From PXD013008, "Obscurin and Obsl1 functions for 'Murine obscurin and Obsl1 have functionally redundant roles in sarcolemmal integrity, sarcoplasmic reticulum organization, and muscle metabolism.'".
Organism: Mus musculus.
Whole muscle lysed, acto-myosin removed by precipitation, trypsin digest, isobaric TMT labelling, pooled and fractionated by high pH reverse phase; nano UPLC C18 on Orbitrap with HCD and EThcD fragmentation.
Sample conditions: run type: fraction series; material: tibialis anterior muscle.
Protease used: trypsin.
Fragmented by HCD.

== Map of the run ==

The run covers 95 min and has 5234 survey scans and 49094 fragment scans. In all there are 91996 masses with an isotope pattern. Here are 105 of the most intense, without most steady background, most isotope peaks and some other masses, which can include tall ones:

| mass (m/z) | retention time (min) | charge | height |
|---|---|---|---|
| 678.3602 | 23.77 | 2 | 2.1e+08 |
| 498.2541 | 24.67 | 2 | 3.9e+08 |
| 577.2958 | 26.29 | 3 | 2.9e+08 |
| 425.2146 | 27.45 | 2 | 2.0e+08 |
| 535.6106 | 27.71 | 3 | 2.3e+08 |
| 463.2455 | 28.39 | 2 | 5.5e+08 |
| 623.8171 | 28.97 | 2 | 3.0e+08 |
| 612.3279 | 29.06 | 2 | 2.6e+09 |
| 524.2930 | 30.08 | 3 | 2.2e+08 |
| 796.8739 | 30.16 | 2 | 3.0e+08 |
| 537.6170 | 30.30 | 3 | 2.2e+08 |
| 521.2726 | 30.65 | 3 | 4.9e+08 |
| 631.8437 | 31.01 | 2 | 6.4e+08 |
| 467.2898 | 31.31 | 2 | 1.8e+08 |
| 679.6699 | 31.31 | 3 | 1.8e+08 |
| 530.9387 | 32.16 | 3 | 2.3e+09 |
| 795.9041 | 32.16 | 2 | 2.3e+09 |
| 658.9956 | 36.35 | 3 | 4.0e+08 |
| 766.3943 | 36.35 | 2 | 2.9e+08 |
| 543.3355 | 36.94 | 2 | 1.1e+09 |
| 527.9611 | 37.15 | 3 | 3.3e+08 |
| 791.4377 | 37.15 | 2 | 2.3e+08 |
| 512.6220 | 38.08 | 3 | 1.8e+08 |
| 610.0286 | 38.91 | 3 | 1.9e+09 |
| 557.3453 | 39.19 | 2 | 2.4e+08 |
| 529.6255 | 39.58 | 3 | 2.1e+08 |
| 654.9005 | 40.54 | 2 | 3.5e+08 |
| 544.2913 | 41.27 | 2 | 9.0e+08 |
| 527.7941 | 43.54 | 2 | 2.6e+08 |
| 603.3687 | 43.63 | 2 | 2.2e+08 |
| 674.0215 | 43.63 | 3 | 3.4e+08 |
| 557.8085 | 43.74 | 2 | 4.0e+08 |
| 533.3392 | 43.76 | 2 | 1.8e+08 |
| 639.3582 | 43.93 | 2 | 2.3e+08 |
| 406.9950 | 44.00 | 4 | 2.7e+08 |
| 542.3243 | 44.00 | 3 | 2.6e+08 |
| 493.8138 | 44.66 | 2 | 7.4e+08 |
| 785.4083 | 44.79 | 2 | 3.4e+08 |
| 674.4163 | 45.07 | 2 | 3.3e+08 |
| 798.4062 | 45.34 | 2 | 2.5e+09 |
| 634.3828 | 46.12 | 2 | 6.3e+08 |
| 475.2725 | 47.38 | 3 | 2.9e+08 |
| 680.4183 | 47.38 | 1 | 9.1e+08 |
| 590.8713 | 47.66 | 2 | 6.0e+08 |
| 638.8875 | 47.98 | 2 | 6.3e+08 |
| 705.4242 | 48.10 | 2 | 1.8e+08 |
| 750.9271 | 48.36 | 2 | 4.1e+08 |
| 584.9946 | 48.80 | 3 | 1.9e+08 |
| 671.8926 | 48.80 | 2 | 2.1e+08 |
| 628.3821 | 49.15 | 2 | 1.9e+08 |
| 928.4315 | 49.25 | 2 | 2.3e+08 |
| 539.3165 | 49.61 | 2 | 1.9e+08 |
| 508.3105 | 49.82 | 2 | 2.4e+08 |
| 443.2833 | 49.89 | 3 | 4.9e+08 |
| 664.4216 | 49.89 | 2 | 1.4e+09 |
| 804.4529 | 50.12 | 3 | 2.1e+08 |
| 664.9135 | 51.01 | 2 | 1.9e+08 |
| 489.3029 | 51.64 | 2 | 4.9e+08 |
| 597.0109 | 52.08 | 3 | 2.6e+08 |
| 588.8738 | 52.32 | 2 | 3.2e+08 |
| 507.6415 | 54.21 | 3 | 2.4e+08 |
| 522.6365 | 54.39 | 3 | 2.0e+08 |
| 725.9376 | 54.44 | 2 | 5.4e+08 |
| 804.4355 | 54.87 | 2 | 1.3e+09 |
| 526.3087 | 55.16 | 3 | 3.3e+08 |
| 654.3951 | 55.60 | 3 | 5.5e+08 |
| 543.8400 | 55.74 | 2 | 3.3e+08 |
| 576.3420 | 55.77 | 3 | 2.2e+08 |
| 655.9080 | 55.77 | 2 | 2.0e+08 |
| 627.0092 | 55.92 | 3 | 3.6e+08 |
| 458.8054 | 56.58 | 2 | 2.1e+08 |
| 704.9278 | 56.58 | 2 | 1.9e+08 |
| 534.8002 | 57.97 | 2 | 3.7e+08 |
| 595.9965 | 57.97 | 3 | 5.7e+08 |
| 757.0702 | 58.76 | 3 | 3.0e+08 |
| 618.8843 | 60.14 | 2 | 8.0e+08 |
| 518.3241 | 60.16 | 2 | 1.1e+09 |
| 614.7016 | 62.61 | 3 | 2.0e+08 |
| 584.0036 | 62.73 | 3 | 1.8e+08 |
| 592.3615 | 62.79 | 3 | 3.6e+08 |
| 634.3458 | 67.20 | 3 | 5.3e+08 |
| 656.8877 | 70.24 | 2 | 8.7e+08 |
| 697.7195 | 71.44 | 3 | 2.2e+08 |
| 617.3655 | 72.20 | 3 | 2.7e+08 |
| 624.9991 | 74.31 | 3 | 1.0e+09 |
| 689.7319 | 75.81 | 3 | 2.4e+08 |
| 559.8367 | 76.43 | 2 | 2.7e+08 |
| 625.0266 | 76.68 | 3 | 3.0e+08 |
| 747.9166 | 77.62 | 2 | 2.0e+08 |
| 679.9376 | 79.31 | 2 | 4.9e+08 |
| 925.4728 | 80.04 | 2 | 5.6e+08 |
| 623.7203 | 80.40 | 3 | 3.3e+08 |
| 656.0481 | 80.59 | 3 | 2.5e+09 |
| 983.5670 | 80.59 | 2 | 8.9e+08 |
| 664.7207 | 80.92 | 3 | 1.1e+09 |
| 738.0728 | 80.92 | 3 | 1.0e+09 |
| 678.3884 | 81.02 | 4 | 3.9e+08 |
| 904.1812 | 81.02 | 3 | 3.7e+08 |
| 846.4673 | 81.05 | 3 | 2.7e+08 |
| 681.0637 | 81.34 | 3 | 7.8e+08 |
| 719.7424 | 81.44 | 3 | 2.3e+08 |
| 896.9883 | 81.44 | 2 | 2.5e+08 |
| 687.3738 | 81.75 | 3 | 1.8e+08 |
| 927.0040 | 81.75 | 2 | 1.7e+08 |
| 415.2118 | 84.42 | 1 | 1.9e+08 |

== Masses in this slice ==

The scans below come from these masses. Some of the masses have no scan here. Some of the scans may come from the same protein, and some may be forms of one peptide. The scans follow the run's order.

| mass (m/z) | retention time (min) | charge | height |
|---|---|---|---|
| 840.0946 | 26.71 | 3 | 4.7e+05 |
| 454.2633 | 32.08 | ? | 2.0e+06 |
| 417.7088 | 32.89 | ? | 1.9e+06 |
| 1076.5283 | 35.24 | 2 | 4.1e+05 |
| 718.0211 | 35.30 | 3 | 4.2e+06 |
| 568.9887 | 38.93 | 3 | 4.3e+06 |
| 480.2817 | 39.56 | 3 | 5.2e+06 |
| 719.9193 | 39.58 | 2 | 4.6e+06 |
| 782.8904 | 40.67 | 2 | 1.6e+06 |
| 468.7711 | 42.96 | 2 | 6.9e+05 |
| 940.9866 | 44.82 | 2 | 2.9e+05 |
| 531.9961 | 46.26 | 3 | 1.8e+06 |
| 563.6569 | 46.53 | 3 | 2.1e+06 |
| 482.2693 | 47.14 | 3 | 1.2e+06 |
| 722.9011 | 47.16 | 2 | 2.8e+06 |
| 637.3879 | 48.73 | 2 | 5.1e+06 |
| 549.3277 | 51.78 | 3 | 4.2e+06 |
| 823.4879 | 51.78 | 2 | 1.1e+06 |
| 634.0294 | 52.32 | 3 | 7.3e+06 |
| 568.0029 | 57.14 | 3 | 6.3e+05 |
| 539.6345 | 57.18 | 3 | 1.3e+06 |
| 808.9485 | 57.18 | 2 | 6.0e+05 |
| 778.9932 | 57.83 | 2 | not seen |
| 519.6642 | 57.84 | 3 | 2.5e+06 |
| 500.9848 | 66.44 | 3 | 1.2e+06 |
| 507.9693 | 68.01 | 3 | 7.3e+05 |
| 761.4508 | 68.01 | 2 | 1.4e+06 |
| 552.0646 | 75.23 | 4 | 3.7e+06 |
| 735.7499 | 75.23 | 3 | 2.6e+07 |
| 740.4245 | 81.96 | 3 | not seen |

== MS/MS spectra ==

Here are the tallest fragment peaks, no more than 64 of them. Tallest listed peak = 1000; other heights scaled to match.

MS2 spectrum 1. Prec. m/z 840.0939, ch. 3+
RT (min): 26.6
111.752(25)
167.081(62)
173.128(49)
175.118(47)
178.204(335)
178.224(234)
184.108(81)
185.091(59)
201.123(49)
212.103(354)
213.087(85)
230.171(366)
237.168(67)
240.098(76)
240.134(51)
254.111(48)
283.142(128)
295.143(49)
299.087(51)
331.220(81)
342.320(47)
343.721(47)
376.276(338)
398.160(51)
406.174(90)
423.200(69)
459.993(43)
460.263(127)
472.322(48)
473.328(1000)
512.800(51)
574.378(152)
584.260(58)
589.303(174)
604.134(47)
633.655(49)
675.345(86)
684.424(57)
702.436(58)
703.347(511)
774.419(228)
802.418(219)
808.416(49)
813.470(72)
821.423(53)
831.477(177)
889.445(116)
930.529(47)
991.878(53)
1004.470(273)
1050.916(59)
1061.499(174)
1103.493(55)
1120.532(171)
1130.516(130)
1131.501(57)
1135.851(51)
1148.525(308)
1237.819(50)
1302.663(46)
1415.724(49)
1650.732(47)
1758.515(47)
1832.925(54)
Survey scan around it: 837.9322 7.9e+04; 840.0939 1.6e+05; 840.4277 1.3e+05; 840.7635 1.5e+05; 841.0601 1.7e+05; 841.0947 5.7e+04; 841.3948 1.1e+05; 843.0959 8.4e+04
What it could be:
* (+229.16)-TEENVSDGSPNAGTVEQTPK(+229.16) [0.99]
Interpreted peaks: {"167.081": "int SP-H2O", "173.128": "int TV-CO", "184.108": "int PN-CO", "185.091": "int SP", "201.123": "int TV", "212.103": "int PN", "230.171": "intact tag", "237.168": "y2++", "283.142": "int PNA", "331.220": "b1", "376.276": "y1", "460.263": "b2", "473.328": "y2", "574.378": "y3", "589.303": "b3", "684.424": "y4-H2O", "702.436": "y4", "703.347": "b4", "774.419": "a5", "802.418": "b5", "813.470": "y5-H2O", "831.477": "y5", "889.445": "b6", "1004.470": "b7", "1061.499": "b8", "1120.532": "a9", "1130.516": "b9-H2O", "1131.501": "b9-NH3", "1148.525": "b9"}

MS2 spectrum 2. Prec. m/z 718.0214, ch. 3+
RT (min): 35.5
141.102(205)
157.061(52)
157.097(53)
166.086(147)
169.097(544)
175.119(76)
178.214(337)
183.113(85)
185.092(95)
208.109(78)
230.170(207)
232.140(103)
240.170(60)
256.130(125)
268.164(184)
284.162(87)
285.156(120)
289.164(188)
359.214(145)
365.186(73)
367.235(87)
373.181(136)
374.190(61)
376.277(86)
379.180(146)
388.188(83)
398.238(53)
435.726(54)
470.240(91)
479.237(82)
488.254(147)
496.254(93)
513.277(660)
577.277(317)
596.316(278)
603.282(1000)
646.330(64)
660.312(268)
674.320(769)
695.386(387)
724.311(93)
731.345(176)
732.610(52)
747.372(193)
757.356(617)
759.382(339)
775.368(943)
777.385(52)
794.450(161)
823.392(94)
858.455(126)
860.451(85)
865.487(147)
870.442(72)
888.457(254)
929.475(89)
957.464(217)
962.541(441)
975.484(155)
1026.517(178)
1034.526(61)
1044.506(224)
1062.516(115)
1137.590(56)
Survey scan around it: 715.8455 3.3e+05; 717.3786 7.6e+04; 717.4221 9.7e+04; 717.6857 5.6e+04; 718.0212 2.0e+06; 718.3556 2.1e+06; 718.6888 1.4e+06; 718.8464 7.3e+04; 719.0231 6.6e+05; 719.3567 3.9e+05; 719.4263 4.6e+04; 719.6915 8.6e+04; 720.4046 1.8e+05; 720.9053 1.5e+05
What it could be:
* (+229.16)-EEDATLSSPAVVM(+15.99)PTM(+15.99)GR [0.99]
Interpreted peaks: {"141.102": "int PA-CO", "157.097": "int SP-CO", "169.097": "int PA", "175.119": "y1", "185.092": "int SP", "230.170": "intact tag", "232.140": "y2", "256.130": "int SPA", "268.164": "int PAV", "359.214": "b1", "367.235": "int PAVV", "379.180": "y3", "470.240": "b2-H2O", "488.254": "b2", "513.277": "y5-CH4SO", "577.277": "y5", "603.282": "b3", "660.312": "y6-CH4SO", "674.320": "b4", "724.311": "y6", "747.372": "a5", "757.356": "b5-H2O", "759.382": "y7-CH4SO", "775.368": "b5", "858.455": "y8-CH4SO", "860.451": "a6", "870.442": "b6-H2O", "888.457": "b6", "975.484": "b7", "1034.526": "a8", "1044.506": "b8-H2O", "1062.516": "b8"}

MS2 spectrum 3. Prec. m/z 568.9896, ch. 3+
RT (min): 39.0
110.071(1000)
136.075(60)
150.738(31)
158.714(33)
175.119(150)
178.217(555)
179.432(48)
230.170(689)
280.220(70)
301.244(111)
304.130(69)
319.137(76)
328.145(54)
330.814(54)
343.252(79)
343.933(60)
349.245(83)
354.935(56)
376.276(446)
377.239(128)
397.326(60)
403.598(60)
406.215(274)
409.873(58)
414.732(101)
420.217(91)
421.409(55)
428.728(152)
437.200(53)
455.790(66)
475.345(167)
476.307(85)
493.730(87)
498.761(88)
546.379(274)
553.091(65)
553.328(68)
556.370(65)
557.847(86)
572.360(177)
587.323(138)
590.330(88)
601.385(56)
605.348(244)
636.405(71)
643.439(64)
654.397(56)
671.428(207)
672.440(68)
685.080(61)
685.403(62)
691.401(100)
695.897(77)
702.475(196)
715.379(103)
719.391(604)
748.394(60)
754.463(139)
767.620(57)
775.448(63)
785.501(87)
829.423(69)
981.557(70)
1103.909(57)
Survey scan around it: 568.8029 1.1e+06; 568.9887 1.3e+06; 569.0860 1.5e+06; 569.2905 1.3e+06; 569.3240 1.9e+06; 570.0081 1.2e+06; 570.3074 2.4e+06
What it could be:
* (+229.16)-FVENHM(+15.99)GVAVK(+229.16) [0.99]
Interpreted peaks: {"110.071": "Imm-H", "230.170": "intact tag", "304.130": "int M(+15.99)GV", "349.245": "a1", "376.276": "y1", "377.239": "b1", "420.217": "b5-NH3++", "428.728": "b5++", "475.345": "y2", "476.307": "b2", "493.730": "b6-NH3++", "546.379": "y3", "605.348": "b3", "691.401": "a4", "702.475": "y5", "719.391": "b4"}

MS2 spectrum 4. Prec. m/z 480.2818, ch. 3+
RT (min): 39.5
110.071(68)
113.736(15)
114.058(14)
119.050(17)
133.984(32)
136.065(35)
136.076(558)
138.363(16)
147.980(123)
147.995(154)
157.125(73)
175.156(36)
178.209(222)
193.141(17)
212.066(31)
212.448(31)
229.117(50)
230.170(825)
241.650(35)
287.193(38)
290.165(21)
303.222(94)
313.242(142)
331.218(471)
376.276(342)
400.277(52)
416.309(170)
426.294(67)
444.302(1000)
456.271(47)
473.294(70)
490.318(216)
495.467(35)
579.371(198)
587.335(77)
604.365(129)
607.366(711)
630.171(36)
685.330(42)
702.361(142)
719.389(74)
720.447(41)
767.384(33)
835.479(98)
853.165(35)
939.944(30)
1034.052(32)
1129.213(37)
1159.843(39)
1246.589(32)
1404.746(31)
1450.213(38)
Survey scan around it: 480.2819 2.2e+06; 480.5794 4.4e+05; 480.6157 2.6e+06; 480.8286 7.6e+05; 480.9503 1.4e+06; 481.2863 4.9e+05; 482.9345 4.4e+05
What it could be:
* (+229.16)-TLYLDNNK(+229.16) [0.99]
Interpreted peaks: {"136.076": "Imm-Y", "229.117": "int LD", "230.170": "intact tag", "303.222": "a1", "331.218": "b1", "376.276": "y1", "416.309": "a2", "426.294": "b2-H2O", "444.302": "b2", "473.294": "y2-NH3", "490.318": "y2", "579.371": "a3", "587.335": "y3-NH3", "604.365": "y3", "607.366": "b3", "702.361": "y4-NH3", "719.389": "y4", "720.447": "b4", "835.479": "b5"}

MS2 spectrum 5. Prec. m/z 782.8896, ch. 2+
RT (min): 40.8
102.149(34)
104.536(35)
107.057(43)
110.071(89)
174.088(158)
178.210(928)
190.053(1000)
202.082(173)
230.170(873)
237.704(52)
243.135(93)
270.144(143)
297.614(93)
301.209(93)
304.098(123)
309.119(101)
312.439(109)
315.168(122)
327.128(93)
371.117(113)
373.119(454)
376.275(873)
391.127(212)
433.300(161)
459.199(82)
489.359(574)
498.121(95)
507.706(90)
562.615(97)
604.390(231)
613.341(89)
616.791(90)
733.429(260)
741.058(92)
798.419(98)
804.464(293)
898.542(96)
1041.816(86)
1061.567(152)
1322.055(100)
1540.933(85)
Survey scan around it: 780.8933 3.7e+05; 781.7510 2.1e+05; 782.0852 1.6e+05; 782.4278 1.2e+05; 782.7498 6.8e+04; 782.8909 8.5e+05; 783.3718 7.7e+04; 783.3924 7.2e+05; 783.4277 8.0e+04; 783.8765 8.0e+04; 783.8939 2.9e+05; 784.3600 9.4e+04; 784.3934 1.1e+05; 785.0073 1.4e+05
What it could be:
* (+42.01)-M(+15.99)NSLEQAEDLK(+229.16) [0.99]
Interpreted peaks: {"174.088": "int NS-CO", "190.053": "b1", "202.082": "int NS", "230.170": "intact tag", "243.135": "int LE", "304.098": "b2", "315.168": "int NSL", "327.128": "b3-CH4SO", "373.119": "b3-H2O", "376.275": "y1", "391.127": "b3", "489.359": "y2", "604.390": "y3", "733.429": "y4", "804.464": "y5", "1061.567": "y7"}

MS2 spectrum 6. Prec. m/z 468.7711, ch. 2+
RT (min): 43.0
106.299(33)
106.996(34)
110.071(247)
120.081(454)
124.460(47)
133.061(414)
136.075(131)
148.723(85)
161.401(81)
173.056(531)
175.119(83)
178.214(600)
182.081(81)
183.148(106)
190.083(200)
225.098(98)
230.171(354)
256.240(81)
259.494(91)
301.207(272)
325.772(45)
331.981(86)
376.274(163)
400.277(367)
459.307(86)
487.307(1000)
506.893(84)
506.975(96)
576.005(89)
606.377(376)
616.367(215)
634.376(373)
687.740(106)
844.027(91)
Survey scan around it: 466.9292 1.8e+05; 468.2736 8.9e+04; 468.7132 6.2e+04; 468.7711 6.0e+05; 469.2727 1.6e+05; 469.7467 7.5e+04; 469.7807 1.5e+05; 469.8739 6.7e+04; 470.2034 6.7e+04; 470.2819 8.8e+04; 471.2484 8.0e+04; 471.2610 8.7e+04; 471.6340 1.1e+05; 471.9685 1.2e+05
What it could be:
* (+229.16)-AVSFIGN [0.99]
Interpreted peaks: {"120.081": "Imm-F", "133.061": "y1", "173.056": "y2-NH3", "190.083": "y2", "230.171": "intact tag", "301.207": "b1", "400.277": "b2", "487.307": "b3", "606.377": "a4", "616.367": "b4-H2O", "634.376": "b4"}

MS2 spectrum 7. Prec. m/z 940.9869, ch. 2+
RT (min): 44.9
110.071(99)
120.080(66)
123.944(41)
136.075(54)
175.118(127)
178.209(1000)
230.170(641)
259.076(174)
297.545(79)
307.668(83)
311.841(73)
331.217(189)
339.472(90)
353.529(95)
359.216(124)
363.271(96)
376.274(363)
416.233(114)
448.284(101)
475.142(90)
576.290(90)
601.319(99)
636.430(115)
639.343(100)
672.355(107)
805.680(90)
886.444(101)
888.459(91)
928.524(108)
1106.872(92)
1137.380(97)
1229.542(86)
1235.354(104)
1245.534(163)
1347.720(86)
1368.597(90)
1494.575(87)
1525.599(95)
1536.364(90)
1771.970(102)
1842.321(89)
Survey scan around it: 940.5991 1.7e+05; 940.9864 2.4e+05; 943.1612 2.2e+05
What it could be:
* (+229.16)-EGGAGAVDEDDFIK(+229.16) [0.99]
Interpreted peaks: {"120.080": "Imm-F", "230.170": "intact tag", "331.217": "a1", "359.216": "b1", "376.274": "y1", "416.233": "b2", "601.319": "b5", "636.430": "y3", "672.355": "b6", "886.444": "b8", "1245.534": "b11"}

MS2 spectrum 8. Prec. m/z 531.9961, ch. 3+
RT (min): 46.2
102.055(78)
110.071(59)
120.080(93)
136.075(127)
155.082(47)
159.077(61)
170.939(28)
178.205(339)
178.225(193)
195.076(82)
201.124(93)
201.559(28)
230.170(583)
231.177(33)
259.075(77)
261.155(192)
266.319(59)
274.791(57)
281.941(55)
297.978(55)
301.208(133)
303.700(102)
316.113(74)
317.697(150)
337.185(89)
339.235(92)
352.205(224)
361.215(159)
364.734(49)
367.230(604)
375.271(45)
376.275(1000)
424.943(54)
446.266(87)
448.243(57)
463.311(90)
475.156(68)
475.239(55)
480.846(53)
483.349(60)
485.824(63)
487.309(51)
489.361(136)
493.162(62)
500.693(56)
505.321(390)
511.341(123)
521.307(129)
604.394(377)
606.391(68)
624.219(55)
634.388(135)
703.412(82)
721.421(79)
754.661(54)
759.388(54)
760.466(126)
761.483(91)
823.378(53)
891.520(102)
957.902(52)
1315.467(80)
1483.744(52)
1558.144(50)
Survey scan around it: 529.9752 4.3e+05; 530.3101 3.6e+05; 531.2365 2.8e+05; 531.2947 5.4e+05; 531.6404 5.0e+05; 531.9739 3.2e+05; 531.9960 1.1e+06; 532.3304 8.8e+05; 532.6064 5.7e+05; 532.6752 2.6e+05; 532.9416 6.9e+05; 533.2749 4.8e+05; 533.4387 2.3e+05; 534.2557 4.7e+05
What it could be:
* (+229.16)-HPGLSIGVVEK(+229.16) [0.99]
Interpreted peaks: {"102.055": "Imm-E", "110.071": "Imm-H", "155.082": "int PG", "201.124": "int LS", "230.170": "intact tag", "261.155": "b3++", "317.697": "b4++", "339.235": "a1", "352.205": "b5-H2O++", "361.215": "b5++", "367.230": "b1", "376.275": "y1", "446.266": "b7++", "487.309": "y2-H2O", "505.321": "y2", "521.307": "b3", "604.394": "y3", "606.391": "a4", "634.388": "b4", "703.412": "b5-H2O", "721.421": "b5", "760.466": "y5", "891.520": "b7"}

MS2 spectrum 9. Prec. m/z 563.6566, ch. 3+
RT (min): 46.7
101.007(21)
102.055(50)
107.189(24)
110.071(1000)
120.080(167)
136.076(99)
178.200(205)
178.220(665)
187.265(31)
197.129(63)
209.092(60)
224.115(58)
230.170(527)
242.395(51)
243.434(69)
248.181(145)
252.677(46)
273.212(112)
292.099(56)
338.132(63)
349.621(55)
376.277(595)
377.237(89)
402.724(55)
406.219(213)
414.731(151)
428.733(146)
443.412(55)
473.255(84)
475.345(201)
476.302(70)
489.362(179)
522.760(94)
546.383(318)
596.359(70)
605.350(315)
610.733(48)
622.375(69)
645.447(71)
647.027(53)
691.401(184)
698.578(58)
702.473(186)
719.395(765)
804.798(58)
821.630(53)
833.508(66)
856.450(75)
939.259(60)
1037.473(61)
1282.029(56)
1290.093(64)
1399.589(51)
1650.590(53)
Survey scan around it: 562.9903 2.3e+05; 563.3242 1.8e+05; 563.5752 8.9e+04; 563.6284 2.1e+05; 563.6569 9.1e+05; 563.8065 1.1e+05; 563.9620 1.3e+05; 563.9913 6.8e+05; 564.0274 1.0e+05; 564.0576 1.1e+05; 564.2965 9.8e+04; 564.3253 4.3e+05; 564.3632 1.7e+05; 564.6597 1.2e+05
Relative to scan 3, this peptide measures about 16.00 Da lighter. Recurring here: scan 3's b2, b3, b4, b5++, y1, y2, y3 and y5.
What it could be:
* (+229.16)-FVENHMGVAVK(+229.16) [0.99]
Interpreted peaks: {"102.055": "Imm-E", "110.071": "Imm-H", "120.080": "Imm-F", "230.170": "intact tag", "376.277": "y1", "377.237": "b1", "428.733": "b5++", "475.345": "y2", "476.302": "b2", "522.760": "b7++", "546.383": "y3", "605.350": "b3", "645.447": "y4", "691.401": "a4", "702.473": "y5", "719.395": "b4", "833.508": "y6", "856.450": "b5"}

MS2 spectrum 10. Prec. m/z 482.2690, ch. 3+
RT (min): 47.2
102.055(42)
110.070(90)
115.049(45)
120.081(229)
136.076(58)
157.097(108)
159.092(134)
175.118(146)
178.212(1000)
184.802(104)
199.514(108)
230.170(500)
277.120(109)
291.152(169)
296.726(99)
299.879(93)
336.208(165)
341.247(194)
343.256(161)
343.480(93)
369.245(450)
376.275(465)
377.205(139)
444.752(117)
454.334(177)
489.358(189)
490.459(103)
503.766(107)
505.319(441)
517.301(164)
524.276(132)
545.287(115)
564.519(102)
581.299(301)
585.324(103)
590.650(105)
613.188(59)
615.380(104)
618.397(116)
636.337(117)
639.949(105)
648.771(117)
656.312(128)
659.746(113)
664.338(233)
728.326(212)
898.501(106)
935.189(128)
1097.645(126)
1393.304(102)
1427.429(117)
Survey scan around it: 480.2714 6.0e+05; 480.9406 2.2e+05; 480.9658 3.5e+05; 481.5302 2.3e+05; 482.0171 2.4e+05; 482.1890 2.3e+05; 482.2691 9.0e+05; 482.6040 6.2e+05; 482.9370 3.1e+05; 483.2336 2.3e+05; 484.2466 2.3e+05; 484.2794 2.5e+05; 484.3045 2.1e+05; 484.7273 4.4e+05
What it could be:
* (+229.16)-M(+15.99)FGM(+15.99)VLEK(+229.16) [0.99]
Interpreted peaks: {"102.055": "Imm-E", "120.081": "Imm-F", "230.170": "intact tag", "376.275": "y1", "377.205": "b1", "505.319": "y2", "524.276": "b2", "581.299": "b3", "618.397": "y3", "728.326": "b4"}

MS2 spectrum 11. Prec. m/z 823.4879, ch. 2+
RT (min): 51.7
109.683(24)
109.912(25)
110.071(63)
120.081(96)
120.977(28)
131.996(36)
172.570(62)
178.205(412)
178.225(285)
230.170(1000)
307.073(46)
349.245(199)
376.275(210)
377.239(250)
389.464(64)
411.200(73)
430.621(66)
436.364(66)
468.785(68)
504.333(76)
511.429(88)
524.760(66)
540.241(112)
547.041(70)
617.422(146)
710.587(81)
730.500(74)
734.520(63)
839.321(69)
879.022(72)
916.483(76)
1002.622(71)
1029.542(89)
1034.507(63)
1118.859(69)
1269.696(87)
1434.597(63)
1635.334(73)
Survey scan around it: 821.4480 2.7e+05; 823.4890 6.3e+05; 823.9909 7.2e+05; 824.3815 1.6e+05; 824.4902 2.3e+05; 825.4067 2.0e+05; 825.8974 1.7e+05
What it could be:
* (+229.16)-FPANQEILQK(+229.16) [0.99]
Interpreted peaks: {"120.081": "Imm-F", "230.170": "intact tag", "349.245": "a1", "376.275": "y1", "377.239": "b1", "411.200": "int PANQ", "504.333": "y2", "540.241": "int PANQE", "617.422": "y3", "730.500": "y4", "916.483": "b6", "1029.542": "b7"}

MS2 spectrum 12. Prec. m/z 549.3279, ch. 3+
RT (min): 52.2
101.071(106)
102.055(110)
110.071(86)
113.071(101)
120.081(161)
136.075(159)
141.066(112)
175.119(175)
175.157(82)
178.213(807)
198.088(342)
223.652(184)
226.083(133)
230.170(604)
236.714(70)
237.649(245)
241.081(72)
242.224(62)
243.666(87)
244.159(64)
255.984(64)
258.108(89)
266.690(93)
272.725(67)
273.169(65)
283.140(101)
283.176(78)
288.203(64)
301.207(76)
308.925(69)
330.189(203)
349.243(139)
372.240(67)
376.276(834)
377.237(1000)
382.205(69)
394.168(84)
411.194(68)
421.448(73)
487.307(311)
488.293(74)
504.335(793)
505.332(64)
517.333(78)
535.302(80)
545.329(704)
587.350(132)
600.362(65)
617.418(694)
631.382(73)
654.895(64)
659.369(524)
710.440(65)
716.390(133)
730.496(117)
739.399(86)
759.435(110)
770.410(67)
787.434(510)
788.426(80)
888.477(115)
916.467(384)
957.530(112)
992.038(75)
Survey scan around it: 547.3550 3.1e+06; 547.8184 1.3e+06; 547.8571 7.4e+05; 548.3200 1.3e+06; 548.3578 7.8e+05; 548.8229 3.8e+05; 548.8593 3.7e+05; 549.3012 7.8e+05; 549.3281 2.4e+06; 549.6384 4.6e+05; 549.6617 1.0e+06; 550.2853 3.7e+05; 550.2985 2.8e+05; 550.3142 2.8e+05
The same neutral mass as scan 11, at another charge and at about the same time. Recurring here: scan 11's b1, b6, y1, y2, y3 and y4.
What it could be:
* (+229.16)-FPANQEILQK(+229.16) [0.99]
Interpreted peaks: {"101.071": "Imm-Q", "102.055": "Imm-E", "120.081": "Imm-F", "230.170": "intact tag", "244.159": "y2-NH3++", "258.108": "int QE", "283.140": "int PAN", "349.243": "a1", "376.276": "y1", "377.237": "b1", "487.307": "y2-NH3", "504.335": "y2", "517.333": "a3", "545.329": "b3", "617.418": "y3", "659.369": "b4", "730.496": "y4", "759.435": "a5", "770.410": "b5-NH3", "787.434": "b5", "888.477": "a6", "916.467": "b6"}

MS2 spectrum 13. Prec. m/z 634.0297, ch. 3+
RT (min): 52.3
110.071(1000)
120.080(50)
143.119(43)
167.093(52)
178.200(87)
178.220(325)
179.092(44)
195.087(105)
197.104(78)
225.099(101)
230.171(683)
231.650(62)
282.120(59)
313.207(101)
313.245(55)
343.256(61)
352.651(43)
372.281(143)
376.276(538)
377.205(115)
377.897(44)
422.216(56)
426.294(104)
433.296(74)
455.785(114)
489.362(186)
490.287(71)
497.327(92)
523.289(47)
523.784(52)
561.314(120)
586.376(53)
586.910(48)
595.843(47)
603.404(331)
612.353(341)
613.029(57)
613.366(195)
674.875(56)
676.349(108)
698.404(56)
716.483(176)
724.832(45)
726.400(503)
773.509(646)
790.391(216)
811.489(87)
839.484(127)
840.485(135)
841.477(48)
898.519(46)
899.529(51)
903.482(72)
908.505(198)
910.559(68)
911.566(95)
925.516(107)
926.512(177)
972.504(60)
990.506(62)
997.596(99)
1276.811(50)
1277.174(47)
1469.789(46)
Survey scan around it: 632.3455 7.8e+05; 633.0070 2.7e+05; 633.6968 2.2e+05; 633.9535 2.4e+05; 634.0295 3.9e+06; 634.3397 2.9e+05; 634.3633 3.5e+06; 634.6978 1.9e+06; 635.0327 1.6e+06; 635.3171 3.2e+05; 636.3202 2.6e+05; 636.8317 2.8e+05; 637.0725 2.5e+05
What it could be: unidentified

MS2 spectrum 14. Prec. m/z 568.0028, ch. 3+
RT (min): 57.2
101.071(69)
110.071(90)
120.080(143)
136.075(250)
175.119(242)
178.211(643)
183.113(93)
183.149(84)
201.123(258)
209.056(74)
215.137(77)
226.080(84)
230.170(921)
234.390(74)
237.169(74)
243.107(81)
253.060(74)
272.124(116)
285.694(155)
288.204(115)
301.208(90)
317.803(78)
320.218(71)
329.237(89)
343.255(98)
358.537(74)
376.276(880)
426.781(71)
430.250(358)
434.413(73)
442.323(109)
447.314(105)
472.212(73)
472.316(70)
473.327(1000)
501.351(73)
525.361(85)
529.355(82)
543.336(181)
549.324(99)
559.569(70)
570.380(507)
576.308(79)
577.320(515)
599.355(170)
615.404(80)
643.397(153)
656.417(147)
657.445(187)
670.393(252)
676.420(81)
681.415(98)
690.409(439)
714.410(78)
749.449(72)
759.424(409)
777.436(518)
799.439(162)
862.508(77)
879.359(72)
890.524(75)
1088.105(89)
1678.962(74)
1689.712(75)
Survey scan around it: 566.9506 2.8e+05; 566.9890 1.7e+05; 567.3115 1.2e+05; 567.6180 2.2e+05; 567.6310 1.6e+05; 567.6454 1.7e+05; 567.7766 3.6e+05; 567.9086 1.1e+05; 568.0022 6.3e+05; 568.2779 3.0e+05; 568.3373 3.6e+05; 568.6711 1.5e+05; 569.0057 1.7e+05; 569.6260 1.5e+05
What it could be:
* (+229.16)-AEFLSLNQPPK(+229.16) [0.99]
Interpreted peaks: {"101.071": "Imm-Q", "120.080": "Imm-F", "183.113": "int LS-H2O", "201.123": "int LS", "230.170": "intact tag", "237.169": "y2++", "243.107": "int NQ", "285.694": "y3++", "301.208": "b1", "376.276": "y1", "430.250": "b2", "473.327": "y2", "549.324": "a3", "570.380": "y3", "577.320": "b3", "681.415": "y4-NH3", "690.409": "b4", "759.424": "b5-H2O", "777.436": "b5", "890.524": "b6"}

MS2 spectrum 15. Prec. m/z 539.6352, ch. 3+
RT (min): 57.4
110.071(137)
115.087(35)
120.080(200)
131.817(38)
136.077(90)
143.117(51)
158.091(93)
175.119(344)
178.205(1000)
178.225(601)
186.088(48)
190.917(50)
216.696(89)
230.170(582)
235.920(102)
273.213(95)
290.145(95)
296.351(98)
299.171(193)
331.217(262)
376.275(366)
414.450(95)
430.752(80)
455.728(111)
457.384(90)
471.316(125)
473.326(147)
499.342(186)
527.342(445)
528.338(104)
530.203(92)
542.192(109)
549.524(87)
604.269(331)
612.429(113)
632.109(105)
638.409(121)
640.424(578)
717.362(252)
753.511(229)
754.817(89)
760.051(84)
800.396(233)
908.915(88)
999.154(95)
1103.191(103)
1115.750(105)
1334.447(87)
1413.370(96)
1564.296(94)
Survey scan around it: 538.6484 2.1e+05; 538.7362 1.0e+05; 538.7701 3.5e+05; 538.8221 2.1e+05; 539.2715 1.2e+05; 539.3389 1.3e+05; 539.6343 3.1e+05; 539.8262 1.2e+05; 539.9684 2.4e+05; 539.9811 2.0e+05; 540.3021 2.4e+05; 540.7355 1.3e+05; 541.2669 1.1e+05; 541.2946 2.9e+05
What it could be:
* (+229.16)-TPVLLM(+15.99)LGQEDR [0.99]
Interpreted peaks: {"158.091": "y1-NH3", "175.119": "y1", "230.170": "intact tag", "290.145": "y2", "299.171": "int LGQ", "331.217": "b1", "499.342": "a3", "527.342": "b3", "604.269": "y5", "612.429": "a4", "640.424": "b4", "717.362": "y6", "753.511": "b5", "800.396": "y7-CH4SO"}

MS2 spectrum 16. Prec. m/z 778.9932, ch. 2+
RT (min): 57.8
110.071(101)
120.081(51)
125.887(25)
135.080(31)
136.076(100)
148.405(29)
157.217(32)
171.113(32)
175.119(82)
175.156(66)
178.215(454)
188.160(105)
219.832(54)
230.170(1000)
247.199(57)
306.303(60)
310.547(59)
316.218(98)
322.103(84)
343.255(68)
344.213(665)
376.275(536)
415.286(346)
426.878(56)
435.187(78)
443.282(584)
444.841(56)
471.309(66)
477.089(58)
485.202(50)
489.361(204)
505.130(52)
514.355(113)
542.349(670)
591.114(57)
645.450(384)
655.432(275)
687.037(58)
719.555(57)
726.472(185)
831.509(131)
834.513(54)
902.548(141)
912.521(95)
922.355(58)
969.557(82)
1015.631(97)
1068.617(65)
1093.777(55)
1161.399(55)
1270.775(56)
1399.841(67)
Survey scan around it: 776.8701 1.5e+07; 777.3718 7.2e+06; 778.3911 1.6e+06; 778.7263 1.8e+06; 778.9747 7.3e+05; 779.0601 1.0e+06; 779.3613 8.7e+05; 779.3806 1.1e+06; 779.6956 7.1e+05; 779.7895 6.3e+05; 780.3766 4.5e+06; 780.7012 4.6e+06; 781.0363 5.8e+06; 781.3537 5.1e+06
What it could be:
* (+229.16)-NVVIAADGVLK(+229.16) [0.99]
Interpreted peaks: {"230.170": "intact tag", "316.218": "a1", "344.213": "b1", "376.275": "y1", "415.286": "a2", "443.282": "b2", "489.361": "y2", "514.355": "a3", "542.349": "b3", "645.450": "y4", "655.432": "b4", "726.472": "b5", "831.509": "y6", "902.548": "y7", "912.521": "b7", "969.557": "b8", "1015.631": "y8", "1068.617": "b9"}

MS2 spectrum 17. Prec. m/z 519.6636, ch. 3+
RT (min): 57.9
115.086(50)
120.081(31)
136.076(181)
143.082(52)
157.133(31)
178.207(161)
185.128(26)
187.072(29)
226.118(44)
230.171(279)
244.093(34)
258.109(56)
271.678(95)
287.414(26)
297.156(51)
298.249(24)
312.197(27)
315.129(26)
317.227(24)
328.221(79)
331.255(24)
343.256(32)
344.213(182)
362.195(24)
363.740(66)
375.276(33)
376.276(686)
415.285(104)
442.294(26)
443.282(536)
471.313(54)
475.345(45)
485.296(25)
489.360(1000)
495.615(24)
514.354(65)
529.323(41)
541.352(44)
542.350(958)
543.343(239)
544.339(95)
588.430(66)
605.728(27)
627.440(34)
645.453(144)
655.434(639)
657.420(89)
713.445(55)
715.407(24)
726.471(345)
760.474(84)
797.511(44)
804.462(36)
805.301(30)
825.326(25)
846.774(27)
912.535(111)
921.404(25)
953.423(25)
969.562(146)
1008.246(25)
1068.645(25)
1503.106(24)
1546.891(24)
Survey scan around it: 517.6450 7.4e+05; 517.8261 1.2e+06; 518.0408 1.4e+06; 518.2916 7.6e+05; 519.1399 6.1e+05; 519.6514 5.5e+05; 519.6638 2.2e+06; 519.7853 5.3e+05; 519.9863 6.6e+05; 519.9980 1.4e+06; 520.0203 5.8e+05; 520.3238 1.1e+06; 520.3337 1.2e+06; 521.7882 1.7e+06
The same neutral mass as scan 16, in a different charge state and at about the same time. Shared peaks include that scan's b3, b4, b5, b7, b8, y1, y2 and y4.
What it could be:
* (+229.16)-NVVIAADGVLK(+229.16) [0.99]
Interpreted peaks: {"115.086": "int AA-CO", "143.082": "int AA", "157.133": "int IA-CO", "185.128": "int IA", "187.072": "int AD", "230.171": "intact tag", "244.093": "int ADG", "258.109": "int AAD", "315.129": "int AADG", "344.213": "b1", "376.276": "y1", "415.285": "a2", "443.282": "b2", "489.360": "y2", "514.354": "a3", "542.350": "b3", "588.430": "y3", "627.440": "y4-H2O", "645.453": "y4", "655.434": "b4", "726.471": "b5", "760.474": "y5", "797.511": "b6", "912.535": "b7", "969.562": "b8"}

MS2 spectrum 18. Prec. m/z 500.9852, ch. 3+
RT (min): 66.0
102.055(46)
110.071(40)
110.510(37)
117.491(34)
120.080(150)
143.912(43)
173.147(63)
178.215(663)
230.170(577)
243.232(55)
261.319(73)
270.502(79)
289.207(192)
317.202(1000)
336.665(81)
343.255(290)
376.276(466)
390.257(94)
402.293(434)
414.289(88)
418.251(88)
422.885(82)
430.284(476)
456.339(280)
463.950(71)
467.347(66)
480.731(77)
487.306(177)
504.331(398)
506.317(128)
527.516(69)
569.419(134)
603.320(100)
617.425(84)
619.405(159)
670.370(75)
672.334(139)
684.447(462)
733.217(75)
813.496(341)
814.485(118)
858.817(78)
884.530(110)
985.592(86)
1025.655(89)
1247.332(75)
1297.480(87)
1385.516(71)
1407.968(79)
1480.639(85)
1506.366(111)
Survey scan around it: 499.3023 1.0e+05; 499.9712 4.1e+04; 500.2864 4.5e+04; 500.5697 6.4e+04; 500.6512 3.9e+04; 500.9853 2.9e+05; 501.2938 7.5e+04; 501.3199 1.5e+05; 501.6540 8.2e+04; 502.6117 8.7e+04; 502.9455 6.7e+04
What it could be:
* (+229.16)-LLIDEAIQK(+229.16) [0.99]
Interpreted peaks: {"102.055": "Imm-E", "230.170": "intact tag", "343.255": "b1", "376.276": "y1", "456.339": "b2", "487.306": "y2-NH3", "504.331": "y2", "569.419": "b3", "617.425": "y3", "684.447": "b4", "813.496": "b5", "884.530": "b6"}

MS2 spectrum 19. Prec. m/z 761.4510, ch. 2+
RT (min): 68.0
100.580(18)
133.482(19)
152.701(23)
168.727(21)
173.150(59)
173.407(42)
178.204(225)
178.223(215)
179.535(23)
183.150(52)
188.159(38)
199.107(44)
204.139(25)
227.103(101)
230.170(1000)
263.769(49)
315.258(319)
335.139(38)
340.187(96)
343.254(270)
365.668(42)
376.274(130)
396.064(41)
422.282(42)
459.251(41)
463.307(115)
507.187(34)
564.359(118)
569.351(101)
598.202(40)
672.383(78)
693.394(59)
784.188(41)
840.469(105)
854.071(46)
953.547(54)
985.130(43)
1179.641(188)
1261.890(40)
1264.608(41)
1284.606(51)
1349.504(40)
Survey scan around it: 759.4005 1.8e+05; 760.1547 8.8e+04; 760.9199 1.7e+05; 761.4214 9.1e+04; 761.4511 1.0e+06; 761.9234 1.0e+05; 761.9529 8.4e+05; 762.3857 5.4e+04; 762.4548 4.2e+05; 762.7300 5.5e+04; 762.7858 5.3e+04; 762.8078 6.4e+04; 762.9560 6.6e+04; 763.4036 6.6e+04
What it could be:
* (+229.16)-LPELFETSK(+229.16) [0.99]
Interpreted peaks: {"230.170": "intact tag", "315.258": "a1", "340.187": "int PEL", "343.254": "b1", "376.274": "y1", "463.307": "y2", "564.359": "y3", "569.351": "b3", "693.394": "y4", "840.469": "y5", "953.547": "y6", "1179.641": "y8"}

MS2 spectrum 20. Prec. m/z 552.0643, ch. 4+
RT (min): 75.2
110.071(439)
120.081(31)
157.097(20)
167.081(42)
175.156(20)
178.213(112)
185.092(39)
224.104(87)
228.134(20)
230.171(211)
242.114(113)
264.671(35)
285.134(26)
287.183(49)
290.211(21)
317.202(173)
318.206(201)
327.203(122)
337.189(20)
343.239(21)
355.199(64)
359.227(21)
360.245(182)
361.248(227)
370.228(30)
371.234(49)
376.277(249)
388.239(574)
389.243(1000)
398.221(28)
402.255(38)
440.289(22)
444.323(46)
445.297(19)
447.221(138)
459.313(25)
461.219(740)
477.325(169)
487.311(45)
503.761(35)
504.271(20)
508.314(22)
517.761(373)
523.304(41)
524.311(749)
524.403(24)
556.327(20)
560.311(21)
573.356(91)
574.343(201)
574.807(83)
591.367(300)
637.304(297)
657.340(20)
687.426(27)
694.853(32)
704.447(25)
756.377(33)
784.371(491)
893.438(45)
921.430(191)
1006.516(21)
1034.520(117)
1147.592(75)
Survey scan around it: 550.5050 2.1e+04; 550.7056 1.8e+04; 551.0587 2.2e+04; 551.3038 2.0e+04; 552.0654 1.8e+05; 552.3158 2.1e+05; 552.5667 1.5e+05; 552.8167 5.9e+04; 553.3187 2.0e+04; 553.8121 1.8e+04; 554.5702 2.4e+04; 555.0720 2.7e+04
What it could be:
* (+229.16)-EYDFHLLPSGIINTK(+229.16) [0.99]
Interpreted peaks: {"110.071": "Imm-H", "120.081": "Imm-F", "157.097": "int PS-CO", "167.081": "int PS-H2O", "185.092": "int PS", "224.104": "int PSG-H2O", "228.134": "int IN", "230.171": "intact tag", "242.114": "int PSG", "285.134": "int FH", "287.183": "y3-H2O++", "355.199": "int LPSG", "376.277": "y1", "398.221": "int FHL", "459.313": "y2-H2O", "461.219": "b5++", "477.325": "y2", "504.271": "b2-H2O", "517.761": "b6++", "573.356": "y3-H2O", "574.343": "y3-NH3", "591.367": "y3", "637.304": "b3", "657.340": "b9-H2O++", "687.426": "y4-NH3", "694.853": "b10++", "704.447": "y4", "756.377": "a4", "784.371": "b4", "893.438": "a5", "921.430": "b5", "1006.516": "a6", "1034.520": "b6", "1147.592": "b7"}

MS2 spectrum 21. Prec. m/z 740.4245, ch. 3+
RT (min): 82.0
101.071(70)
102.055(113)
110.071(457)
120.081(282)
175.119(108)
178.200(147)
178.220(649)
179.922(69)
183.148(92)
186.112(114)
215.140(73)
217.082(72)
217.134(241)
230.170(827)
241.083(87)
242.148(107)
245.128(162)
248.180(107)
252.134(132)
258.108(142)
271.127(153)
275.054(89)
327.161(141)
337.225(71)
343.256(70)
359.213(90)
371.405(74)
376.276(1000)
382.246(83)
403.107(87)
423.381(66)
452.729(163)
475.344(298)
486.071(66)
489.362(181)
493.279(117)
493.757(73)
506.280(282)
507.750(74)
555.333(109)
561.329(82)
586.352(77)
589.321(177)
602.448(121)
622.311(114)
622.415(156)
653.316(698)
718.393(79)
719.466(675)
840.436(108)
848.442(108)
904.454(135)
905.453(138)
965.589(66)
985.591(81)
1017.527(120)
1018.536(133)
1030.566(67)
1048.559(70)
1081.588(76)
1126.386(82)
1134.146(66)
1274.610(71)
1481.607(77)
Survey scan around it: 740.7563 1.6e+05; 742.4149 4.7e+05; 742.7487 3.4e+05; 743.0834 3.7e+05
What it could be:
* (+229.16)-EFM(+15.99)PPGLQELIPFVK(+229.16) [0.99]
Interpreted peaks: {"101.071": "Imm-Q", "102.055": "Imm-E", "120.081": "Imm-F", "230.170": "intact tag", "252.134": "int PPG", "359.213": "b1", "376.276": "y1", "475.344": "y2", "493.279": "int PPGLQ", "506.280": "b2", "589.321": "b3-CH4SO", "622.415": "y3", "653.316": "b3", "719.466": "y4", "1017.527": "b7", "1018.536": "b7 13C", "1081.588": "b8-CH4SO"}

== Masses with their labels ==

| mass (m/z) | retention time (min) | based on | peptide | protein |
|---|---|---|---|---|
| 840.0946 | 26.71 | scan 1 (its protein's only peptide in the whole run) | (+229.16)-TEENVSDGSPNAGTVEQTPK(+229.16) | Cdkn1b (rests on one peptide) |
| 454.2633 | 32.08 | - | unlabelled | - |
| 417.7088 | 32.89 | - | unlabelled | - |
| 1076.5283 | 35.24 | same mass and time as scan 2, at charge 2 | (+229.16)-EEDATLSSPAVVM(+15.99)PTM(+15.99)GR | Aldh6a1 |
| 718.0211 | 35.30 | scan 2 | (+229.16)-EEDATLSSPAVVM(+15.99)PTM(+15.99)GR | Aldh6a1 |
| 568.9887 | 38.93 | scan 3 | (+229.16)-FVENHM(+15.99)GVAVK(+229.16) | Adss1 |
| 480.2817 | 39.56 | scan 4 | (+229.16)-TLYLDNNK(+229.16) | Lum |
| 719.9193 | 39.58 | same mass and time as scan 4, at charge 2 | (+229.16)-TLYLDNNK(+229.16) | Lum |
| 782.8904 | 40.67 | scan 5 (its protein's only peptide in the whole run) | (+42.01)-M(+15.99)NSLEQAEDLK(+229.16) | Cnep1r1 (rests on one peptide) |
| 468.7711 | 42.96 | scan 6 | (+229.16)-AVSFIGN | Adss1 |
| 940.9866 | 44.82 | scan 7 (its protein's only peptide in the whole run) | (+229.16)-EGGAGAVDEDDFIK(+229.16) | Clasp2 (rests on one peptide) |
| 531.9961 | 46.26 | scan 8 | (+229.16)-HPGLSIGVVEK(+229.16) | L2hgdh |
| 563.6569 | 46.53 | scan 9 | (+229.16)-FVENHMGVAVK(+229.16) | Adss1 |
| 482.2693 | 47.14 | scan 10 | (+229.16)-M(+15.99)FGM(+15.99)VLEK(+229.16) | Cse1l |
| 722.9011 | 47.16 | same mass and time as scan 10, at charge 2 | (+229.16)-M(+15.99)FGM(+15.99)VLEK(+229.16) | Cse1l |
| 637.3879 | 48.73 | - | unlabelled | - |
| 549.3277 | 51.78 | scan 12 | (+229.16)-FPANQEILQK(+229.16) | Adss1 |
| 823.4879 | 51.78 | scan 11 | (+229.16)-FPANQEILQK(+229.16) | Adss1 |
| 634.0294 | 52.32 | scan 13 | unlabelled | - |
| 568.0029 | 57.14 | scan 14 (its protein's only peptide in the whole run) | (+229.16)-AEFLSLNQPPK(+229.16) | Plpp7 (rests on one peptide) |
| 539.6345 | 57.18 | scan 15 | (+229.16)-TPVLLM(+15.99)LGQEDR | Apeh |
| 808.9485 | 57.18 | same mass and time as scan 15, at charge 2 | (+229.16)-TPVLLM(+15.99)LGQEDR | Apeh |
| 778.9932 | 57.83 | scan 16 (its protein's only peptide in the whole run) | (+229.16)-NVVIAADGVLK(+229.16) | Map3k20 (or a close relative) (rests on one peptide) |
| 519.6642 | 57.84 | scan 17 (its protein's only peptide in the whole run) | (+229.16)-NVVIAADGVLK(+229.16) | Map3k20 (or a close relative) (rests on one peptide) |
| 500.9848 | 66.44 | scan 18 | (+229.16)-LLIDEAIQK(+229.16) | Sars1 |
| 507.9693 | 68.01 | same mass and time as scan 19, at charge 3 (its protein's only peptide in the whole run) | (+229.16)-LPELFETSK(+229.16) | Igbp1 (rests on one peptide) |
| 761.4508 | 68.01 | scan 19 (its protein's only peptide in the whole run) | (+229.16)-LPELFETSK(+229.16) | Igbp1 (rests on one peptide) |
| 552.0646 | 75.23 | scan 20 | (+229.16)-EYDFHLLPSGIINTK(+229.16) | Adss1 |
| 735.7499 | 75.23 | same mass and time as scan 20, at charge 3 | (+229.16)-EYDFHLLPSGIINTK(+229.16) | Adss1 |
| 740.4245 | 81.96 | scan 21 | (+229.16)-EFM(+15.99)PPGLQELIPFVK(+229.16) | Sars1 |

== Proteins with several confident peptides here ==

- Scans 3, 6, 9, 11, 12 and 20: 4 peptides of Adenylosuccinate synthetase isozyme 1 (Adss1, P28650). These scans cover residues 79-100, 389-398 and 432-442 of its 457 residues.
- Scans 18 and 21: 2 peptides of Serine--tRNA ligase, cytoplasmic (Sars1, P26638). These scans cover residues 108-116 and 458-472 of its 512 residues.